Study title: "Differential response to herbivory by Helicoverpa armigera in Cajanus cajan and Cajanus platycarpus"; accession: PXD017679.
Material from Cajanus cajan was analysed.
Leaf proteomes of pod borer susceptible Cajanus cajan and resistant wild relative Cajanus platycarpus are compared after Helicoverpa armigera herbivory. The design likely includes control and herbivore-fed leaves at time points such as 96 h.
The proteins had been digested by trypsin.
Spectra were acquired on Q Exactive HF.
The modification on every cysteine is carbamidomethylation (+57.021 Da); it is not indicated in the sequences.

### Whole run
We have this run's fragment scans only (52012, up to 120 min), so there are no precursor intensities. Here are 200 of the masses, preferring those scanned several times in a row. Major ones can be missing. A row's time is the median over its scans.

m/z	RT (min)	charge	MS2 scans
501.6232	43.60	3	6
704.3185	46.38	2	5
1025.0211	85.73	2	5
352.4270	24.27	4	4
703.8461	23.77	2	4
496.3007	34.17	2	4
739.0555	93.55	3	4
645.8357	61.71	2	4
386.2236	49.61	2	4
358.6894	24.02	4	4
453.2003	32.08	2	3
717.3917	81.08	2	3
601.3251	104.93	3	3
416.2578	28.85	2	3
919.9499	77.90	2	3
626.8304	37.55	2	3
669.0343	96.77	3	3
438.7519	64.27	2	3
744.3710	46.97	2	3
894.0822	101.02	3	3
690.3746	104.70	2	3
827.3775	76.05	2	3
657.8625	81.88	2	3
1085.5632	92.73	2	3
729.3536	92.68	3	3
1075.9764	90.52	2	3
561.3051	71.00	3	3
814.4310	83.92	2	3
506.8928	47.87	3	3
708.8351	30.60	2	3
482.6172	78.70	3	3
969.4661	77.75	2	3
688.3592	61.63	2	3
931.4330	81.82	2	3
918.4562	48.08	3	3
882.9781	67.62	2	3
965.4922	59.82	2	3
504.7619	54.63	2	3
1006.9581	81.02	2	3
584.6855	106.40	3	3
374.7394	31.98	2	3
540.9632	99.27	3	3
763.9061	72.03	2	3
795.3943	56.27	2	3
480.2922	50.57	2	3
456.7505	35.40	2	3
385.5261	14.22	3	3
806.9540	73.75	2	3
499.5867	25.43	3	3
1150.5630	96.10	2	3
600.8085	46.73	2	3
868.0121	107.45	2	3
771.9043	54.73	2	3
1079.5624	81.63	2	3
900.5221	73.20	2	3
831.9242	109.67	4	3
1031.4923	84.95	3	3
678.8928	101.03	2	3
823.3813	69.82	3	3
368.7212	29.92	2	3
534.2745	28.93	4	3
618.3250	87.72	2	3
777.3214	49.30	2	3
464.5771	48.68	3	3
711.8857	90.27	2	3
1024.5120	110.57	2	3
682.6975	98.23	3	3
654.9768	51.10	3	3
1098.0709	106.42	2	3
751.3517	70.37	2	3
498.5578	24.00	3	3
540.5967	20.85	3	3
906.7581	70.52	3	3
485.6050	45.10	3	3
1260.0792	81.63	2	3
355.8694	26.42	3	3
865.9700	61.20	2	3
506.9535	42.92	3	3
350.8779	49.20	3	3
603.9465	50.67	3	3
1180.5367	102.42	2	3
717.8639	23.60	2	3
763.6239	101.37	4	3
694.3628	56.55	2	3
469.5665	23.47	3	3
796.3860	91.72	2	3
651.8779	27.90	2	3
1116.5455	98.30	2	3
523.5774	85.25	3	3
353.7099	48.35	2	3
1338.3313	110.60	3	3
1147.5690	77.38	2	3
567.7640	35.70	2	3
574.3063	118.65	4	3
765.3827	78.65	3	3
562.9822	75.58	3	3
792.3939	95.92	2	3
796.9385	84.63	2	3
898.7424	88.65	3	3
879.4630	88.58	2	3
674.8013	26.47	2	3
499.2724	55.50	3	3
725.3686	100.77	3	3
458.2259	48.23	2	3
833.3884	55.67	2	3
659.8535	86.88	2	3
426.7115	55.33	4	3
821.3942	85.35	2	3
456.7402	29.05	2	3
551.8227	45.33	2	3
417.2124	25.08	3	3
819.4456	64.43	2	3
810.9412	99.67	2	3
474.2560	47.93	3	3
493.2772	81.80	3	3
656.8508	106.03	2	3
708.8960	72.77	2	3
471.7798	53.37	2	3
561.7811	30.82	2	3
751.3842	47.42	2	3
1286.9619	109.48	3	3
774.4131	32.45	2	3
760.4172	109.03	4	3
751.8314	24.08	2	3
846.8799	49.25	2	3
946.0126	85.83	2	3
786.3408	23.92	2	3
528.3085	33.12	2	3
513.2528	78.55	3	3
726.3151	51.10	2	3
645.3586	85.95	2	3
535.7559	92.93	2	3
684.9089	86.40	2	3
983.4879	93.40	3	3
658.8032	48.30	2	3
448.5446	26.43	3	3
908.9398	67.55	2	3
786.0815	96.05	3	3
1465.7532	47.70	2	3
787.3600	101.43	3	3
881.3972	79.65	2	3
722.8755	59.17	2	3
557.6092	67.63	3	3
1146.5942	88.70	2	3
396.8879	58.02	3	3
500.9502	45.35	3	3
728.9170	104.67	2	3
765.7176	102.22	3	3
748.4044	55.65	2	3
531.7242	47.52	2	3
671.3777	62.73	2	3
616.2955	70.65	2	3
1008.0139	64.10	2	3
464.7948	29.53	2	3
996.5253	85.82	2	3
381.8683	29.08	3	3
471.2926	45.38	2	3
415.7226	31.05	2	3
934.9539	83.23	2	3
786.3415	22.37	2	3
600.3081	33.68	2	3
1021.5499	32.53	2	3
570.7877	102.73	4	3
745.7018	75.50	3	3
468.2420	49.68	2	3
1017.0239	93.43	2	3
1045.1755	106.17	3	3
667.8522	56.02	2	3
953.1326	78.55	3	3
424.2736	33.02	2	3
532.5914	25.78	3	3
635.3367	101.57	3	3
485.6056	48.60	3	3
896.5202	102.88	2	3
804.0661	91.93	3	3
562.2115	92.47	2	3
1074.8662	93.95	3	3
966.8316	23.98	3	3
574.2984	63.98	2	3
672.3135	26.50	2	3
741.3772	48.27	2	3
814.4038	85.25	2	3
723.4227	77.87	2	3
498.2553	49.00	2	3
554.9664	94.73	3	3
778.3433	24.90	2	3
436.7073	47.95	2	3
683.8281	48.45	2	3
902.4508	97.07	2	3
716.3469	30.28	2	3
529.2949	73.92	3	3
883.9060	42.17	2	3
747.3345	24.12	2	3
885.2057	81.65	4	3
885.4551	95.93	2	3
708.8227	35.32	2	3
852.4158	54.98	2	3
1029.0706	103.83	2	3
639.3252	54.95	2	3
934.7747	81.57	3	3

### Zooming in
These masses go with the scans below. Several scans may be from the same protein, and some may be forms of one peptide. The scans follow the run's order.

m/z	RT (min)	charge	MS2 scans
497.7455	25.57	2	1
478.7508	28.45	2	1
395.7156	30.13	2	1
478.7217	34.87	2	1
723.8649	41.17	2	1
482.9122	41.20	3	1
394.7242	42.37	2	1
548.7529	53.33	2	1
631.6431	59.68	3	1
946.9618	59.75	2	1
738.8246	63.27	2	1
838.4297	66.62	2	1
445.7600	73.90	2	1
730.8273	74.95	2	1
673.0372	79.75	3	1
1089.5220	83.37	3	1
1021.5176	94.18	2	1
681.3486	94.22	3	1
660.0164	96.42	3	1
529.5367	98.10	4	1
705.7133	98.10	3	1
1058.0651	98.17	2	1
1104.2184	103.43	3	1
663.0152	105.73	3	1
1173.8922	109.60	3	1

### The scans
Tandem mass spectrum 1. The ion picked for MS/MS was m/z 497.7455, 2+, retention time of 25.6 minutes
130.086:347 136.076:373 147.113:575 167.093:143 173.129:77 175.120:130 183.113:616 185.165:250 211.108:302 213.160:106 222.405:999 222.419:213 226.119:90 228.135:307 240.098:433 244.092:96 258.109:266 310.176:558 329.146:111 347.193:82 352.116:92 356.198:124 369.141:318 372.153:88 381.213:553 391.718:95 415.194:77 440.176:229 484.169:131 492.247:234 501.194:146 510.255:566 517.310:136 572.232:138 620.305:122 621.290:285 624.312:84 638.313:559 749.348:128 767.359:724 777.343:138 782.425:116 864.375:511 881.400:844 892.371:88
Fragment assignments:
147.113,y1 +K
310.176,y2 +Y
381.213,y3 +A
510.255,y4 +E
638.313,y5 +Q
767.359,y6 +E
881.400,y7 +N
228.135,b2 +LN
130.086,y1-NH3
492.247,y4-H2O
620.305,y5-H2O
621.290,y5-NH3
749.348,y6-H2O
864.375,y7-NH3
211.108,b2-NH3
240.098,int. EQ-H2O
244.092,int. NE
258.109,int. EQ
329.146,int. QEA
372.153,int. NEQ
501.194,int. NEQE
136.076,imm(Y)
Top hit: LNEQEAYK (confidence 0.99)
Source protein: Acyl-coenzyme A oxidase (KK1_013466, A0A151TJD3)

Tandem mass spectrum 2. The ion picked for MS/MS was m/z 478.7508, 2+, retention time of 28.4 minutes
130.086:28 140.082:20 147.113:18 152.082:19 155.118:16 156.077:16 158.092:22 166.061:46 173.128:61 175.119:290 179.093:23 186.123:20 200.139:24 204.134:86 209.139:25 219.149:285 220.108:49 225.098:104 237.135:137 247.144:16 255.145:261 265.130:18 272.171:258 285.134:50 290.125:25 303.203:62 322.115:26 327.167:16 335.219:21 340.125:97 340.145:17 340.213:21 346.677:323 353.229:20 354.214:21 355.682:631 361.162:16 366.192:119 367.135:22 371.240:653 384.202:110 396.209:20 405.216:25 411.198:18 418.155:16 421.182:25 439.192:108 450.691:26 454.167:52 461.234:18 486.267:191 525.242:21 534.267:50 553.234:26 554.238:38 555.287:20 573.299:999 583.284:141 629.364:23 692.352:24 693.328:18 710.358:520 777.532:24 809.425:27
Fragment assignments:
175.119,y1 +R
272.171,y2 +P
371.240,y3 +V
486.267,y4 +D
573.299,y5 +S
710.358,y6 +H
355.682,y6++
809.425,y7 +V
405.216,y7++
247.144,b2 +FV
384.202,b3 +H
158.092,y1-NH3
255.145,y2-NH3
353.229,y3-H2O
354.214,y3-NH3
555.287,y5-H2O
692.352,y6-H2O
693.328,y6-NH3
346.677,y6-H2O++
396.209,y7-H2O++
366.192,b3-H2O
219.149,a2
209.139,int. VH-CO
225.098,int. HS
237.135,int. VH
322.115,int. HSD-H2O
340.125,int. HSD
439.192,int. VHSD
Top hit: FVHSDVPR (confidence 0.99)
Source protein: Acyl-coenzyme A oxidase (KK1_013466, A0A151TJD3)

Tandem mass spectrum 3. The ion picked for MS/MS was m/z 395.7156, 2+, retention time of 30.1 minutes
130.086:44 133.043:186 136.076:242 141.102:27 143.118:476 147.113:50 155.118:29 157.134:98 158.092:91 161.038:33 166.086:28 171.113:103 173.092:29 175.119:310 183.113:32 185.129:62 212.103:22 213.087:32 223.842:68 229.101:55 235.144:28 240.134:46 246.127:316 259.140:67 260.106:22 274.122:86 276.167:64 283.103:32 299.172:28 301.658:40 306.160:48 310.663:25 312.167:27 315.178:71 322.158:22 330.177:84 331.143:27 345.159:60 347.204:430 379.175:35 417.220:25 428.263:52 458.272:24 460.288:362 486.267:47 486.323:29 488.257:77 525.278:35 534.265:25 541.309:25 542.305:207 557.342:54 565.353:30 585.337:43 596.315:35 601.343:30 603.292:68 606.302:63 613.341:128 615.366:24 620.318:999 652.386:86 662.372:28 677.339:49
Fragment assignments:
175.119,y1 +R
276.167,y2 +T
347.204,y3 +A
460.288,y4 +I
620.318,y5 +C
310.663,y5++
171.113,b2 +AV
331.143,b3 +C
158.092,y1-NH3
259.140,y2-NH3
330.177,y3-NH3
603.292,y5-NH3
301.658,y5-H2O++
143.118,a2
157.134,int. IA-CO
173.092,int. AT
185.129,int. IA
246.127,int. CI-CO
260.106,int. VC
274.122,int. CI
345.159,int. CIA
133.043,imm(C(cam))
Top hit: AVCIATR (confidence 0.95)
Source protein: Acyl-coenzyme A oxidase (KK1_013466, A0A151TJD3)

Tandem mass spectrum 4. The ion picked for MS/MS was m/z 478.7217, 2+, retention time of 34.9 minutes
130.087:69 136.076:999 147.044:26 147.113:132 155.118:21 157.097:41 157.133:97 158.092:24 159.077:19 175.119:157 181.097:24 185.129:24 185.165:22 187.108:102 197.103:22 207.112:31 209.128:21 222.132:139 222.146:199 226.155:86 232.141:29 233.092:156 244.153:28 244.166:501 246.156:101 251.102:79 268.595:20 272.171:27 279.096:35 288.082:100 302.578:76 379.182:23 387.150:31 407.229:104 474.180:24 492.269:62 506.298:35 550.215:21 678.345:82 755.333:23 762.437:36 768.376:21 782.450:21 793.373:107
Fragment assignments:
147.113,y1 +K
244.166,y2 +P
407.229,y3 +Y
506.298,y4 +V
678.345,y6 +GD
793.373,y7 +D
279.096,b2 +YD
550.215,b5 +GDV
130.087,y1-NH3
226.155,y2-H2O
251.102,a2
288.082,int. DGD
387.150,int. DGDV
136.076,imm(Y)
Top hit: YDGDVYPK (confidence 0.99)
Source protein: Acyl-coenzyme A oxidase (KK1_013466, A0A151TJD3) (or a close relative)

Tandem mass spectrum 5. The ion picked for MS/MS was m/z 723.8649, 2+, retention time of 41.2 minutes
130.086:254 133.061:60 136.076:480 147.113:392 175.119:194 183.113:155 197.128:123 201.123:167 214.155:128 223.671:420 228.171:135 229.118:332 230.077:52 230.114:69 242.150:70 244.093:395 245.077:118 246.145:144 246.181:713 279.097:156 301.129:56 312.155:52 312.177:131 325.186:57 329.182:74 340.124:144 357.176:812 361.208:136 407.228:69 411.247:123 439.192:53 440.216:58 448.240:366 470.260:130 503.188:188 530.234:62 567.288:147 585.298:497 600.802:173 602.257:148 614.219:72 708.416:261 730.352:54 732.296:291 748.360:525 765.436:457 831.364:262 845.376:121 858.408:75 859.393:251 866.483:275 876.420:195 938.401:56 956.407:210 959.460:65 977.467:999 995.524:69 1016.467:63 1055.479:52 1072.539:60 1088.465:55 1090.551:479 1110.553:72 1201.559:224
Fragment assignments:
147.113,y1 +K
246.181,y2 +V
361.208,y3 +D
448.240,y4 +S
585.298,y5 +H
748.360,y6 +Y
876.420,y7 +Q
977.467,y8 +T
1090.551,y9 +L
229.118,b2 +LD
357.176,b3 +Q
470.260,b4 +L
130.086,y1-NH3
228.171,y2-H2O
567.288,y5-H2O
730.352,y6-H2O
858.408,y7-H2O
859.393,y7-NH3
959.460,y8-H2O
1072.539,y9-H2O
600.802,y10-H2O++
201.123,a2
329.182,a3
214.155,int. QL-CO
230.114,int. TQ
242.150,int. QL
244.093,int. DQ
301.129,int. YH
340.124,int. HSD
439.192,int. HSDV
503.188,int. YHSD
530.234,int. TQYH
136.076,imm(Y)
Top hit: LDQLTQYHSDVK (confidence 0.99)
Source protein: Acyl-coenzyme A oxidase (KK1_013466, A0A151TJD3)

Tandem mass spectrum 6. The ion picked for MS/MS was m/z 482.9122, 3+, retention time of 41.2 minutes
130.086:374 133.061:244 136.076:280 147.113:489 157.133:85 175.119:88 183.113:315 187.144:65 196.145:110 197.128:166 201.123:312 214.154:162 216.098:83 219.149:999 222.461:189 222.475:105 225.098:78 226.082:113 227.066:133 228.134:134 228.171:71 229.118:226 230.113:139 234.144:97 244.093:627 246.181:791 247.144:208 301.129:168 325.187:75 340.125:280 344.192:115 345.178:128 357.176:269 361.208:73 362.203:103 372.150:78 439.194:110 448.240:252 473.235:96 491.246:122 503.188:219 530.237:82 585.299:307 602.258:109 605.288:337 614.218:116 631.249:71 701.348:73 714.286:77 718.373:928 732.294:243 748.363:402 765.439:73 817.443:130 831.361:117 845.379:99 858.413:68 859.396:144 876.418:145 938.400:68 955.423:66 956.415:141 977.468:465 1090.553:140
Same neutral mass as scan 5, in a different charge state and at about the same time. The peaks in common include scan 5's y2, y3, y4, y5, y6, y7, y8 and y9.
Fragment assignments:
147.113,y1 +K
246.181,y2 +V
361.208,y3 +D
448.240,y4 +S
585.299,y5 +H
748.363,y6 +Y
876.418,y7 +Q
977.468,y8 +T
1090.553,y9 +L
229.118,b2 +LD
357.176,b3 +Q
130.086,y1-NH3
228.171,y2-H2O
858.413,y7-H2O
859.396,y7-NH3
491.246,b8-H2O++
201.123,a2
340.125,int. HSD
439.194,int. HSDV
503.188,int. YHSD
530.237,int. TQYH
136.076,imm(Y)
Top hit: LDQLTQYHSDVK (confidence 0.99)
Source protein: Acyl-coenzyme A oxidase (KK1_013466, A0A151TJD3)
Looks chimeric with: FVLNEQSK/2 at m/z 482.76, with y2 234.144, b2 247.144, y3 362.203, y5 605.288, y6 718.373, y7 817.443

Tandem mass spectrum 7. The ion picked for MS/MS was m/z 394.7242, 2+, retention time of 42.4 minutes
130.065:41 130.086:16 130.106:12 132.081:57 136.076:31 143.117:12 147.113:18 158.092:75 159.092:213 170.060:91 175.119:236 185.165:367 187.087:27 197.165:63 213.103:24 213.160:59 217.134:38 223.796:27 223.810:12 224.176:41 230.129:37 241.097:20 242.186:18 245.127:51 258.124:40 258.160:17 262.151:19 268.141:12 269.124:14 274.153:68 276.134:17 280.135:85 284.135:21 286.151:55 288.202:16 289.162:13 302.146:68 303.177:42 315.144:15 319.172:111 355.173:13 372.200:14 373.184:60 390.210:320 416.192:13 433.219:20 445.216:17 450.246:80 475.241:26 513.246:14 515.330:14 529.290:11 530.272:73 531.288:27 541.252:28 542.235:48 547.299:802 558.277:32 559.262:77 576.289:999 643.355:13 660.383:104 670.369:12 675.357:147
Fragment assignments:
175.119,y1 +R
262.151,y2 +S
319.172,y3 +G
390.210,y4 +A
576.289,y5 +W
675.357,y6 +V
213.160,b2 +IV
158.092,y1-NH3
245.127,y2-NH3
302.146,y3-NH3
372.200,y4-H2O
373.184,y4-NH3
558.277,y5-H2O
559.262,y5-NH3
280.135,y5-NH3++
185.165,a2
230.129,int. WA-CO
258.124,int. WA
315.144,int. WAG
159.092,imm(W)
Top hit: IVWAGSR (confidence 0.99)
Source protein: Acyl-coenzyme A oxidase (KK1_013466, A0A151TJD3)

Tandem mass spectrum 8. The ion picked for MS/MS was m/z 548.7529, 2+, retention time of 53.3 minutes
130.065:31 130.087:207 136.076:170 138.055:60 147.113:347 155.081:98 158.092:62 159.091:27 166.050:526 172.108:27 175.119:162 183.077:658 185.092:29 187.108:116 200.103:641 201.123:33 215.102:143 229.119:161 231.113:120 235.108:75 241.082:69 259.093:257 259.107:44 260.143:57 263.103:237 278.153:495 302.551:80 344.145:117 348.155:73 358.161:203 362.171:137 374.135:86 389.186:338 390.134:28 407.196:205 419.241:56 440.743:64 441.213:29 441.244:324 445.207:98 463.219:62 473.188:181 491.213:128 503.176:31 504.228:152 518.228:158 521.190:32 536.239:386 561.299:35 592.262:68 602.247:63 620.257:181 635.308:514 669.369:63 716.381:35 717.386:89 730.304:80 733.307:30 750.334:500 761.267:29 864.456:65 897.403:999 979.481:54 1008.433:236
Fragment assignments:
147.113,y1 +K
278.153,y2 +M
407.196,y3 +E
536.239,y4 +E
635.308,y5 +V
750.334,y6 +D
897.403,y7 +F
200.103,b2 +AQ
130.087,y1-NH3
260.143,y2-H2O
389.186,y3-H2O
518.228,y4-H2O
733.307,y6-NH3
1008.433,y8-NH3
504.228,y8-H2O++
183.077,b2-NH3
172.108,a2
187.108,int. DV-CO
201.123,int. VE-CO
215.102,int. DV
229.119,int. VE
235.108,int. FD-CO
241.082,int. EE-H2O
259.093,int. EE
263.103,int. FD
344.145,int. DVE
358.161,int. VEE
362.171,int. FDV
390.134,int. EEM
473.188,int. DVEE
491.213,int. FDVE
Top hit: AQFDVEEMK (confidence 0.99)
Source protein: a variant or close relative of Acyl-coenzyme A oxidase (KK1_013466, A0A151TJD3)

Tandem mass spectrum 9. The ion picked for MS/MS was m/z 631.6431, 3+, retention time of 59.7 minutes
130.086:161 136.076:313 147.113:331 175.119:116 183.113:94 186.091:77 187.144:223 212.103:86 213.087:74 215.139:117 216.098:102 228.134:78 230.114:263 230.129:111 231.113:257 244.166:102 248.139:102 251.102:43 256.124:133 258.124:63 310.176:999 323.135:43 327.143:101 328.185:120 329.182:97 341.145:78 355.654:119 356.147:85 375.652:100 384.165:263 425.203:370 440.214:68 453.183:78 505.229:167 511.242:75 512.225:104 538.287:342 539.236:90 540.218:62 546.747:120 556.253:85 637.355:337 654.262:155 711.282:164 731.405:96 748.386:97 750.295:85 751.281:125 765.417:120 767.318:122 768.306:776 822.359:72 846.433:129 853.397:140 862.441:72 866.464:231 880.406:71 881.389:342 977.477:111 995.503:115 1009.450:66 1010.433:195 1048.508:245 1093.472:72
Fragment assignments:
147.113,y1 +K
310.176,y2 +Y
425.203,y3 +D
538.287,y4 +I
637.355,y5 +V
765.417,y6 +Q
866.464,y7 +T
995.503,y8 +E
130.086,y1-NH3
748.386,y6-NH3
258.124,b2-H2O
539.236,b5-H2O
540.218,b5-NH3
654.262,b6-NH3
327.143,b6-H2O++
711.282,b7-NH3
355.654,b7-H2O++
356.147,b7-NH3++
767.318,b8-H2O
768.306,b8-NH3
384.165,b8-H2O++
880.406,b9-H2O
881.389,b9-NH3
1009.450,b10-H2O
1010.433,b10-NH3
505.229,b10-H2O++
248.139,a2
212.103,int. TQ-H2O
228.134,int. QV
230.114,int. TQ
328.185,int. VID
329.182,int. TQV
136.076,imm(Y)
Top hit: QFGSHNGGLETQVIDYK (confidence 0.99)
Source protein: Acyl-coenzyme A oxidase (KK1_013466, A0A151TJD3)

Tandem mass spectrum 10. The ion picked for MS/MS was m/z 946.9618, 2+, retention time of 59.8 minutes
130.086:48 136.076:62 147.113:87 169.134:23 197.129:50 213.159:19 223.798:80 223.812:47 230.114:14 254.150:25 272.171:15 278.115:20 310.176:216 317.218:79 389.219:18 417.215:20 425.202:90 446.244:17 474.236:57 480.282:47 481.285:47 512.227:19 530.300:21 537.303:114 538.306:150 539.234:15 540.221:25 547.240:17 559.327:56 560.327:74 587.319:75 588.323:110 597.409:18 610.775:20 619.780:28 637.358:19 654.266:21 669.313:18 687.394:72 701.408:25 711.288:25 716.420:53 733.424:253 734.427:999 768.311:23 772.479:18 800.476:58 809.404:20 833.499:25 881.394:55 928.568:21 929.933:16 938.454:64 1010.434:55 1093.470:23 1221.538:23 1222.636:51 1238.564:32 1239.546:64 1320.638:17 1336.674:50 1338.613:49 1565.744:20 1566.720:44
The same neutral mass as scan 9, in a different charge state and at about the same time. Shared peaks include scan 9's y1, y2, y3 and y5.
Fragment assignments:
147.113,y1 +K
310.176,y2 +Y
425.202,y3 +D
637.358,y5 +VI
1222.636,y11
1336.674,y12 +N
809.404,y15++ +GSH
130.086,y1-NH3
539.234,b5-H2O
540.221,b5-NH3
654.266,b6-NH3
711.288,b7-NH3
768.311,b8-NH3
881.394,b9-NH3
1010.434,b10-NH3
1238.564,b12-H2O
1239.546,b12-NH3
619.780,b12-H2O++
1338.613,b13-NH3
669.313,b13-H2O++
1565.744,b15-H2O
1566.720,b15-NH3
938.454,precursor-NH3++
136.076,imm(Y)
Top hit: QFGSHNGGLETQVIDYK (confidence 0.90)
Source protein: Acyl-coenzyme A oxidase (KK1_013466, A0A151TJD3)

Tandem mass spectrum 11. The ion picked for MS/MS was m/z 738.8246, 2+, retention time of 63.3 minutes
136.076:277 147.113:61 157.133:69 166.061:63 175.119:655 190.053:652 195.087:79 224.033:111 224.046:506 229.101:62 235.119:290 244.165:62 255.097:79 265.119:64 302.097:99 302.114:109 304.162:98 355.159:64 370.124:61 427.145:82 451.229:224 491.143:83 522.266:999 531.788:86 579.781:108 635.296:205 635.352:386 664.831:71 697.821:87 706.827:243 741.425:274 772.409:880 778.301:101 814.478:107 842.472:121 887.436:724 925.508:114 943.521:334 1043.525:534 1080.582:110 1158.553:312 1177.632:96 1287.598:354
Fragment assignments:
175.119,y1 +R
304.162,y2 +E
451.229,y3 +F
522.266,y4 +A
635.352,y5 +L
772.409,y6 +H
887.436,y7 +D
1043.525,y9 +GV
1158.553,y10 +D
579.781,y10++
1287.598,y11 +E
190.053,b1 +[+42.0106]-M[+15.9949]
491.143,b4 +EDG
635.296,y11-H2O++
255.097,b2-CH4SO
370.124,b3-CH4SO
427.145,b4-CH4SO
778.301,b7-CH4SO
706.827,precursor-CH4SO++
302.097,int. EDG
Top hit: [+42.0106]-M[+15.9949]EDGVDHLAFER (confidence 0.99)
Source protein: Acyl-coenzyme A oxidase (KK1_013466, A0A151TJD3)

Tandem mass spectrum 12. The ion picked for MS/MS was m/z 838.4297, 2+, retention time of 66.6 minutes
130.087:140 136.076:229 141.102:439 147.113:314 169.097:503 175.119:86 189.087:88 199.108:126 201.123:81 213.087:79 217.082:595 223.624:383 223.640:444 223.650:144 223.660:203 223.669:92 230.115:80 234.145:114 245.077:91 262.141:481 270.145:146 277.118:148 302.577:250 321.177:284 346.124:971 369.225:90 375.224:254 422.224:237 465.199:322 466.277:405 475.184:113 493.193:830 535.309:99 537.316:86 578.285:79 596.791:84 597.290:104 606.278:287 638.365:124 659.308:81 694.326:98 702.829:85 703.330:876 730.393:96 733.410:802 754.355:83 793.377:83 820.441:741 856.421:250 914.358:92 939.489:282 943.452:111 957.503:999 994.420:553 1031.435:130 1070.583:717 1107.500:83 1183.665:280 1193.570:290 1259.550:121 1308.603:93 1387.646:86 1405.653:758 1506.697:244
Fragment assignments:
147.113,y1 +K
234.145,y2 +S
321.177,y3 +S
422.224,y4 +T
535.309,y5 +L
733.410,y7 +PT
820.441,y8 +S
957.503,y9 +H
1070.583,y10 +I
1183.665,y11 +I
730.393,y13++ +EF
217.082,b2 +TD
346.124,b3 +E
493.193,b4 +F
606.278,b5 +I
856.421,b7 +IH
943.452,b8 +S
130.087,y1-NH3
939.489,y9-H2O
475.184,b4-H2O
189.087,a2
465.199,a4
578.285,a5
199.108,int. PT
245.077,int. DE
277.118,int. EF
Top hit: TDEFIIHSPTLTSSK (confidence 0.99)
Source protein: Acyl-coenzyme A oxidase (KK1_013466, A0A151TJD3)

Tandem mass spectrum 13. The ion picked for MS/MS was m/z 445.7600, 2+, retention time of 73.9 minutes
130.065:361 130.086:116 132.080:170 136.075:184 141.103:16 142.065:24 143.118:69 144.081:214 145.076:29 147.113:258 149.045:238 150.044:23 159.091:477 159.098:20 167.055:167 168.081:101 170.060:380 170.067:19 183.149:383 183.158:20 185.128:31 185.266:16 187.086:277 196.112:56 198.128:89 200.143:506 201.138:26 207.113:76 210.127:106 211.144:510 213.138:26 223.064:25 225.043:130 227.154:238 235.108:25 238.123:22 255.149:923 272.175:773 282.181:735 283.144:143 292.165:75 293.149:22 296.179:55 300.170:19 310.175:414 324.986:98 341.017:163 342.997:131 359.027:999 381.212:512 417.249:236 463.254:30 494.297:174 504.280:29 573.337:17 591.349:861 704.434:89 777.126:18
Fragment assignments:
147.113,y1 +K
310.175,y2 +Y
381.212,y3 +A
494.297,y4 +L
591.349,y5 +P
296.179,y5++
704.434,y6 +L
300.170,b2 +WL
130.086,y1-NH3
292.165,y2-H2O
293.149,y2-NH3
272.175,a2
282.181,int. PLA
136.075,imm(Y)
159.091,imm(W)
Top hit: WLPLAYK (confidence 0.99)
Source protein: Acyl-coenzyme A oxidase (KK1_013466, A0A151TJD3)

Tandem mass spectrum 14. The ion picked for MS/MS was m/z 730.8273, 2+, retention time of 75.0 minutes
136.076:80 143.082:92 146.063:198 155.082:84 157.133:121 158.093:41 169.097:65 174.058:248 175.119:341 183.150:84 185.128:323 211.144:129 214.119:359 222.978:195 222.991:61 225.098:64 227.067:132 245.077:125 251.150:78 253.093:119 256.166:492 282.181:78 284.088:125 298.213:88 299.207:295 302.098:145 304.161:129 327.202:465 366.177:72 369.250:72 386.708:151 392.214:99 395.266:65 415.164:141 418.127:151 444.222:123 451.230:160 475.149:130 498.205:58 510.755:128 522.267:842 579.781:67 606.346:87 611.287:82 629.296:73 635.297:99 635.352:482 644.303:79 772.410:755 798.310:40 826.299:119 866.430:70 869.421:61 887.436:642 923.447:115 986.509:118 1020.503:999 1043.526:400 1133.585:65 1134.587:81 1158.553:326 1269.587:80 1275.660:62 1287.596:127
Compared with scan 11, the neutral mass is about 15.99 Da lighter. Recurring here: that scan's y4, y5, y6, y7, y9, y10, y10++ and y11. Shifted by that mass: that scan's b1 to 174.058, b4 to 475.149.
Fragment assignments:
175.119,y1 +R
304.161,y2 +E
451.230,y3 +F
522.267,y4 +A
635.352,y5 +L
772.410,y6 +H
386.708,y6++
887.436,y7 +D
444.222,y7++
986.509,y8 +V
1043.526,y9 +G
1158.553,y10 +D
579.781,y10++
1287.596,y11 +E
644.303,y11++
174.058,b1 +[+42.0106]-M
418.127,b3 +ED
475.149,b4 +G
826.299,b7 +VDH
158.093,y1-NH3
869.421,y7-H2O
1269.587,y11-H2O
635.297,y11-H2O++
146.063,a1
798.310,a7
157.133,int. LA-CO
185.128,int. LA
225.098,int. DH-CO
227.067,int. ED-H2O
245.077,int. ED
251.150,int. HL
253.093,int. DH
284.088,int. EDG-H2O
302.098,int. EDG
366.177,int. DHL
Top hit: [+42.0106]-MEDGVDHLAFER (confidence 0.99)
Source protein: Acyl-coenzyme A oxidase (KK1_013466, A0A151TJD3)

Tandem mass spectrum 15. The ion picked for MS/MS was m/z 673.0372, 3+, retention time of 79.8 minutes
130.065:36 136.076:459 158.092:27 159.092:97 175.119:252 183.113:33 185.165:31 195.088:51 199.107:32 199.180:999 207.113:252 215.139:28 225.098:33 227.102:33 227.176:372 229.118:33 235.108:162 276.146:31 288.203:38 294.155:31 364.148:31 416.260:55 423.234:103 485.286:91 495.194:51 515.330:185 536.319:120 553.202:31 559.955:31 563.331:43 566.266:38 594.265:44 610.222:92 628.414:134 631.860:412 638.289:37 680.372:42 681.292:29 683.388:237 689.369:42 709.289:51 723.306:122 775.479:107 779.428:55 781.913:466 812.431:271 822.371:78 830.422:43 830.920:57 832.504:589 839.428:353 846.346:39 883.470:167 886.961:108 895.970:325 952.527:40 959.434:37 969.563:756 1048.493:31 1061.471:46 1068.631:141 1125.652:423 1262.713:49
Fragment assignments:
175.119,y1 +R
288.203,y2 +L
416.260,y3 +Q
515.330,y4 +V
628.414,y5 +I
775.479,y6 +F
832.504,y7 +G
969.563,y8 +H
485.286,y8++
1068.631,y9 +V
1125.652,y10 +G
563.331,y10++
1262.713,y11 +H
631.860,y11++
689.369,y12++ +D
781.913,y14++ +GQ
839.428,y15++ +D
559.955,y15+++
895.970,y16++ +I
227.176,b2 +LI
158.092,y1-NH3
680.372,y12-H2O++
830.422,y15-H2O++
830.920,y15-NH3++
886.961,y16-H2O++
199.180,a2
195.088,int. HG
229.118,int. ID
294.155,int. HGV
Top hit: LIIDGQDHGVHGFIVQLR (confidence 0.99)
Source protein: Acyl-coenzyme A oxidase (KK1_013466, A0A151TJD3)

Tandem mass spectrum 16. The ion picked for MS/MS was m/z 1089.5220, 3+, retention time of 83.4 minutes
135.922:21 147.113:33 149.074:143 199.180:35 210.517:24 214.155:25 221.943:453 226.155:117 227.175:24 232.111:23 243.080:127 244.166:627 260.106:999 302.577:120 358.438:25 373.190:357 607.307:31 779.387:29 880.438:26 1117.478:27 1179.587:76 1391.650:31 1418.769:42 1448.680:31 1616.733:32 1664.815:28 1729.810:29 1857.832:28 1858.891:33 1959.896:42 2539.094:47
Fragment assignments:
147.113,y1 +K
244.166,y2 +P
607.307,y5 +TFD
779.387,y7 +TA
880.438,y8 +T
1179.587,y11 +GLE
1664.815,y16
1858.891,y18 +GH
260.106,b2 +MQ
373.190,b3 +I
1959.896,b18
226.155,y2-H2O
243.080,b2-NH3
232.111,a2
199.180,int. II-CO
227.175,int. II
Top hit: MQIIGCYAQTELGHGSNVQGLETTATFDPK (confidence 0.90)
Source protein: Acyl-coenzyme A oxidase (KK1_013466, A0A151TJD3)

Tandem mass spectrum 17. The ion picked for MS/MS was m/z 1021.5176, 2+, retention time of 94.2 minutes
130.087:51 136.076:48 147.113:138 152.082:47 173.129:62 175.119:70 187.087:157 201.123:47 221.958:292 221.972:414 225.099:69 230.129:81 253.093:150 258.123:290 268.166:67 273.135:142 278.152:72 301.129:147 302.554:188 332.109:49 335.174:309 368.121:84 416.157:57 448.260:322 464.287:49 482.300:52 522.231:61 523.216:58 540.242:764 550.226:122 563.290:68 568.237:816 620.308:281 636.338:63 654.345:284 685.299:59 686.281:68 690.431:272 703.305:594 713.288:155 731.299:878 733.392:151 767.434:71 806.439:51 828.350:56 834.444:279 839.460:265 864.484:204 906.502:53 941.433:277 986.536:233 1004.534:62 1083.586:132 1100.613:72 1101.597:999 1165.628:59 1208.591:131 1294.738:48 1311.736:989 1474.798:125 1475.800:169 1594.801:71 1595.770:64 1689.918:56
Fragment assignments:
147.113,y1 +K
278.152,y2 +M
335.174,y3 +G
448.260,y4 +I
563.290,y5 +D
620.308,y6 +G
733.392,y7 +I
834.444,y8 +T
1004.534,y10 +GI
1101.597,y11 +P
1311.736,y13 +PL
1474.798,y14 +Y
806.439,y15++ +H
201.123,b2 +SL
568.237,b5 +DDH
731.299,b6 +Y
828.350,b7 +P
941.433,b8 +L
1208.591,b11 +PGI
130.087,y1-NH3
986.536,y10-H2O
1083.586,y11-H2O
550.226,b5-H2O
713.288,b6-H2O
173.129,a2
540.242,a5
703.305,a6
225.099,int. DH-CO
253.093,int. DH
268.166,int. LPG
273.135,int. HY-CO
301.129,int. HY
368.121,int. DDH
416.157,int. DHY
482.300,int. PGITI
136.076,imm(Y)
1475.800,y14 iso1
Top hit: SLDDHYPLPGITIGDIGMK (confidence 0.99)
Source protein: Acyl-coenzyme A oxidase (KK1_013466, A0A151TJD3)

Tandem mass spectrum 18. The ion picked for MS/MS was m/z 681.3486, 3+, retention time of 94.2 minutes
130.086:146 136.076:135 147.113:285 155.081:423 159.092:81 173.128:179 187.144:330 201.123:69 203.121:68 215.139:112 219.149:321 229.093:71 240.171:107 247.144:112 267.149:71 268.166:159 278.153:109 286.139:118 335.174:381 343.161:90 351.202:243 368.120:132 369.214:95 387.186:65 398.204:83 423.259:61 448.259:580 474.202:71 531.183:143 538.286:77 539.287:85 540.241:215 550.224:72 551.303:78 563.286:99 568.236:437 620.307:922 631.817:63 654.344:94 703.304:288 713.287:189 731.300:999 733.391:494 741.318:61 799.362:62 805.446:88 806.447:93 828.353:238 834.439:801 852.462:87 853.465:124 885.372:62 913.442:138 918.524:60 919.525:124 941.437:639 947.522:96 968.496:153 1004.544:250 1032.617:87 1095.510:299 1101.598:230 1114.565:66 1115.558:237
Same neutral mass as scan 17, at another charge and at about the same time. The peaks in common include that scan's y3, y4, y5, y6, y7, y8, y10 and y11.
Fragment assignments:
147.113,y1 +K
278.153,y2 +M
335.174,y3 +G
448.259,y4 +I
563.286,y5 +D
620.307,y6 +G
733.391,y7 +I
834.439,y8 +T
947.522,y9 +I
1004.544,y10 +G
1101.598,y11 +P
551.303,y11++
201.123,b2 +SL
568.236,b5 +DDH
731.300,b6 +Y
828.353,b7 +P
941.437,b8 +L
1095.510,b10 +PG
130.086,y1-NH3
550.224,b5-H2O
713.287,b6-H2O
173.128,a2
540.241,a5
703.304,a6
913.442,a8
155.081,int. PG
187.144,int. IT-CO
215.139,int. IT
268.166,int. LPG
286.139,int. IGD
343.161,int. GDIG
368.120,int. DDH
369.214,int. PGIT
387.186,int. TIGD
531.183,int. DDHY
136.076,imm(Y)
Top hit: SLDDHYPLPGITIGDIGMK (confidence 0.99)
Source protein: Acyl-coenzyme A oxidase (KK1_013466, A0A151TJD3)

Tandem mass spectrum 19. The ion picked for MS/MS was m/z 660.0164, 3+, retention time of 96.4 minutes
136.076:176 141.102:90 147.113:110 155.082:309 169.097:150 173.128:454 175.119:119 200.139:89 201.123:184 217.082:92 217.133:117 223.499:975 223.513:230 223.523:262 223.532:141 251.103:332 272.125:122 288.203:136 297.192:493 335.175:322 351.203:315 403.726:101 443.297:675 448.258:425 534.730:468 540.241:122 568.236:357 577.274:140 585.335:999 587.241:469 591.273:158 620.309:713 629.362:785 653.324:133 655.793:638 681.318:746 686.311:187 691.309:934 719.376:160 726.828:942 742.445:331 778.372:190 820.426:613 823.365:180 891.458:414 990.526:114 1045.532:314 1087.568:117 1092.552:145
Fragment assignments:
147.113,y1 +K
335.175,y3 +GM
448.258,y4 +I
620.309,y6 +GD
719.376,y7 +V
820.426,y8 +T
990.526,y10 +GI
201.123,b2 +SL
568.236,b5 +DDH
681.318,b6 +L
778.372,b7 +P
891.458,b8 +L
1045.532,b10 +PG
173.128,a2
540.241,a5
653.324,a6
272.125,int. VGD
Top hit: SLDDHLPLPGITVGDIGMK (confidence 0.99)
Source protein: a variant or close relative of Acyl-coenzyme A oxidase (KK1_013466, A0A151TJD3)

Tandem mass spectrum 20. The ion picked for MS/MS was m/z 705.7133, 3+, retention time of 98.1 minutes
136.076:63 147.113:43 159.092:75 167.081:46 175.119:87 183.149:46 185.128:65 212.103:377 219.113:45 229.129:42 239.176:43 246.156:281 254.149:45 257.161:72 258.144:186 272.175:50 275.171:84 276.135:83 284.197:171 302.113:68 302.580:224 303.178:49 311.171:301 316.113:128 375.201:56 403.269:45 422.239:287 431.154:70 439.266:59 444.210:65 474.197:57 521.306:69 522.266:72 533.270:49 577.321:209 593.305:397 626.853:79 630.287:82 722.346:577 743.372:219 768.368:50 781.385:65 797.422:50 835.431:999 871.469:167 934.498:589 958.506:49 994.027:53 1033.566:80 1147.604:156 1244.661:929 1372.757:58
Fragment assignments:
175.119,y1 +R
246.156,y2 +A
375.201,y3 +E
522.266,y4 +F
593.305,y5 +A
722.346,y6 +E
835.431,y7 +L
934.498,y8 +V
1033.566,y9 +V
1147.604,y10 +N
1244.661,y11 +P
1372.757,y12 +K
958.506,y16++
444.210,b4
630.287,b5 +W
743.372,b6 +L
871.469,b7 +K
229.129,y2-NH3
311.171,b3-H2O
533.270,b9-NH3++
212.103,int. PN
219.113,int. AF
302.113,int. DW
316.113,int. AED
431.154,int. EDW
439.266,int. KPNV
159.092,imm(W)
Top hit: KAEDWLKPNVVLEAFEAR (confidence 0.99)
Source protein: Acyl-coenzyme A oxidase (KK1_013466, A0A151TJD3)

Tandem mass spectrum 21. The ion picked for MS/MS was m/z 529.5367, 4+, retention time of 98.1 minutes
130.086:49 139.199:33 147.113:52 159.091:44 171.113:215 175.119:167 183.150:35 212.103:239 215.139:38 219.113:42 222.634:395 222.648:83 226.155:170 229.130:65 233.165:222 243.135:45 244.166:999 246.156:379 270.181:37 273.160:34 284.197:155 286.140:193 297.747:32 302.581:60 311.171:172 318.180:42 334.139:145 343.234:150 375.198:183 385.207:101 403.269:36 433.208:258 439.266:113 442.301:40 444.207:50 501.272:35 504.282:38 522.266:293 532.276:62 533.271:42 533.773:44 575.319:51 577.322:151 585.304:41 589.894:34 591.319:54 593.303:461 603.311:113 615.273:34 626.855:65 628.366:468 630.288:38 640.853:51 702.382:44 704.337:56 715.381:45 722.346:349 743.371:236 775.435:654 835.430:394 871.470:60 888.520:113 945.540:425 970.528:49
Same neutral mass as scan 20, in a different charge state and at about the same time. Recurring here: that scan's b7, y1, y2, y3, y4, y5, y6 and y7.
Fragment assignments:
175.119,y1 +R
246.156,y2 +A
375.198,y3 +E
522.266,y4 +F
593.303,y5 +A
722.346,y6 +E
835.430,y7 +L
444.207,b4
630.288,b5 +W
743.371,b6 +L
871.470,b7 +K
591.319,b10++ +PNV
640.853,b11++ +V
229.130,y2-NH3
704.337,y6-H2O
311.171,b3-H2O
533.271,b9-NH3++
715.381,a6
439.266,int. KPNV
159.091,imm(W)
533.773,b9-NH3++ iso1
Top hit: KAEDWLKPNVVLEAFEAR (confidence 0.99)
Source protein: Acyl-coenzyme A oxidase (KK1_013466, A0A151TJD3)

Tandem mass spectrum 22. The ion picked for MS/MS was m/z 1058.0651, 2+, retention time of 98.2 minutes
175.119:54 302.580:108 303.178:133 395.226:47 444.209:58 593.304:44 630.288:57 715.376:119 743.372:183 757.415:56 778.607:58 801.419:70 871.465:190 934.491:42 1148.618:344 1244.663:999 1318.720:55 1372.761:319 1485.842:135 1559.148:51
The same neutral mass as scan 21, in a different charge state and at about the same time. The peaks in common include scan 21's b4, b5, b6, b7, y1 and y5.
Fragment assignments:
175.119,y1 +R
593.304,y5
934.491,y8 +VLE
1244.663,y11 +PNV
1372.761,y12 +K
1485.842,y13 +L
444.209,b4
630.288,b5 +W
743.372,b6 +L
871.465,b7 +K
715.376,a6
Top hit: KAEDWLKPNVVLEAFEAR (confidence 0.90)
Source protein: Acyl-coenzyme A oxidase (KK1_013466, A0A151TJD3)

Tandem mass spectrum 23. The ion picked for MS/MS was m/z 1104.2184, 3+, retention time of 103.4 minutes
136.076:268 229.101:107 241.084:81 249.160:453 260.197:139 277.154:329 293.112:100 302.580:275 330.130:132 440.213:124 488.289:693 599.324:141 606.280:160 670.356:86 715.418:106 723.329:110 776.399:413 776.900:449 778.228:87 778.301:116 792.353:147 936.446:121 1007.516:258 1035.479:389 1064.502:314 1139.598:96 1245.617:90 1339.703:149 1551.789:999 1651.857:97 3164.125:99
Fragment assignments:
260.197,y2 +LK
488.289,y4 +PM
715.418,y6 +VQ
1007.516,y8 +EY
1339.703,y11 +GFK
670.356,y11++
1551.789,y13 +PD
776.399,y13++
277.154,b2 +LY
606.280,b5 +EEA
792.353,b6 +W
1035.479,b8 +KD
1245.617,b10 +PL
599.324,y5-NH3
249.160,a2
229.101,int. PM
293.112,int. YE
330.130,int. EEA
440.213,int. DPLN
136.076,imm(Y)
776.900,y13++ iso1
Top hit: LYEEAWKDPLNDSVVPDGFKEYVQPMLK (confidence 0.90)
Source protein: Acyl-coenzyme A oxidase (KK1_013466, A0A151TJD3)

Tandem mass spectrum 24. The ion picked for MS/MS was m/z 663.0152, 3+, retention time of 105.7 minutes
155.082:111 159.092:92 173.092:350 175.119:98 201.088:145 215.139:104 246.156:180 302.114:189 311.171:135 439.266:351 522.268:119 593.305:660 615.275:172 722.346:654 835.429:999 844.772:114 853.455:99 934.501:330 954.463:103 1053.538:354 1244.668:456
Relative to scan 22, this peptide measures about 128.09 Da lighter. The peaks in common include that scan's y1, y5, y8 and y11. Shifted by that mass: scan 22's b6 to 615.275 (b5 here).
Fragment assignments:
175.119,y1 +R
246.156,y2 +A
522.268,y4 +FE
593.305,y5 +A
722.346,y6 +E
835.429,y7 +L
934.501,y8 +V
1244.668,y11 +PNV
201.088,b2 +AE
615.275,b5 +DWL
954.463,b8 +KPN
1053.538,b9 +V
173.092,a2
302.114,int. DW
311.171,int. PNV
439.266,int. KPNV
159.092,imm(W)
Top hit: AEDWLKPNVVLEAFEAR (confidence 0.99)
Source protein: Acyl-coenzyme A oxidase (KK1_013466, A0A151TJD3)

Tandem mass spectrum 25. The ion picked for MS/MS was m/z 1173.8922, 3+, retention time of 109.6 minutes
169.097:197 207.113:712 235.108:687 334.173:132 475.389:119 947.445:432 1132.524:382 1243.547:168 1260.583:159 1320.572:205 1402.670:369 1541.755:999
Fragment assignments:
947.445,y8
1132.524,y10 +GQ
1260.583,y11 +Q
1541.755,y14 +PAI
235.108,b2 +SF
334.173,b3 +V
1243.547,y11-NH3
207.113,a2
169.097,int. PA
Top hit: SFVDQPAFTDLHWGMFVPAIQGQGTEEQQQK (confidence 0.60); else something else (confidence 0.40)
Source protein: Acyl-coenzyme A oxidase (KK1_013466, A0A151TJD3), if the peptide is right

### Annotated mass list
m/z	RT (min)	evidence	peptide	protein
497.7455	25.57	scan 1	LNEQEAYK	Acyl-coenzyme A oxidase (A0A151TJD3)
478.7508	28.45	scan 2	FVHSDVPR	Acyl-coenzyme A oxidase (A0A151TJD3)
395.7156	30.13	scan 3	AVCIATR	Acyl-coenzyme A oxidase (A0A151TJD3)
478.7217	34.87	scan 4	YDGDVYPK	Acyl-coenzyme A oxidase (A0A151TJD3) (or a close relative)
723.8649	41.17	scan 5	LDQLTQYHSDVK	Acyl-coenzyme A oxidase (A0A151TJD3)
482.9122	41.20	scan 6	LDQLTQYHSDVK	Acyl-coenzyme A oxidase (A0A151TJD3)
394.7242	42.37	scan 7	IVWAGSR	Acyl-coenzyme A oxidase (A0A151TJD3)
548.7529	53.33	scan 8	AQFDVEEMK	a variant or close relative of Acyl-coenzyme A oxidase (A0A151TJD3)
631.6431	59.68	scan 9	QFGSHNGGLETQVIDYK	Acyl-coenzyme A oxidase (A0A151TJD3)
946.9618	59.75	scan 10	QFGSHNGGLETQVIDYK	Acyl-coenzyme A oxidase (A0A151TJD3)
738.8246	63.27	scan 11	[+42.0106]-M[+15.9949]EDGVDHLAFER	Acyl-coenzyme A oxidase (A0A151TJD3)
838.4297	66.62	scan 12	TDEFIIHSPTLTSSK	Acyl-coenzyme A oxidase (A0A151TJD3)
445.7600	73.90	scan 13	WLPLAYK	Acyl-coenzyme A oxidase (A0A151TJD3)
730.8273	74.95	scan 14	[+42.0106]-MEDGVDHLAFER	Acyl-coenzyme A oxidase (A0A151TJD3)
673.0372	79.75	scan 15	LIIDGQDHGVHGFIVQLR	Acyl-coenzyme A oxidase (A0A151TJD3)
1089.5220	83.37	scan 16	MQIIGCYAQTELGHGSNVQGLETTATFDPK	Acyl-coenzyme A oxidase (A0A151TJD3)
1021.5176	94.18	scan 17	SLDDHYPLPGITIGDIGMK	Acyl-coenzyme A oxidase (A0A151TJD3)
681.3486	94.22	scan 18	SLDDHYPLPGITIGDIGMK	Acyl-coenzyme A oxidase (A0A151TJD3)
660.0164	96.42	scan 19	SLDDHLPLPGITVGDIGMK	a variant or close relative of Acyl-coenzyme A oxidase (A0A151TJD3)
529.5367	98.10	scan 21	KAEDWLKPNVVLEAFEAR	Acyl-coenzyme A oxidase (A0A151TJD3)
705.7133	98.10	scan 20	KAEDWLKPNVVLEAFEAR	Acyl-coenzyme A oxidase (A0A151TJD3)
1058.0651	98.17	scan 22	KAEDWLKPNVVLEAFEAR	Acyl-coenzyme A oxidase (A0A151TJD3)
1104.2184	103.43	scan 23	LYEEAWKDPLNDSVVPDGFKEYVQPMLK	Acyl-coenzyme A oxidase (A0A151TJD3)
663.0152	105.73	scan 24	AEDWLKPNVVLEAFEAR	Acyl-coenzyme A oxidase (A0A151TJD3)
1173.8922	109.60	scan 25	SFVDQPAFTDLHWGMFVPAIQGQGTEEQQQK (uncertain)	Acyl-coenzyme A oxidase (A0A151TJD3), if the peptide is right

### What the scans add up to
- Scans 1, 2, 3, 4, 5, 6, 7, 8, 9, 10, 11, 12, 13, 14, 15, 16, 17, 18, 19, 20, 21, 22, 23 and 24: 18 peptides of Acyl-coenzyme A oxidase (KK1_013466, A0A151TJD3) or of its close relatives. Scan 25 may belong here too.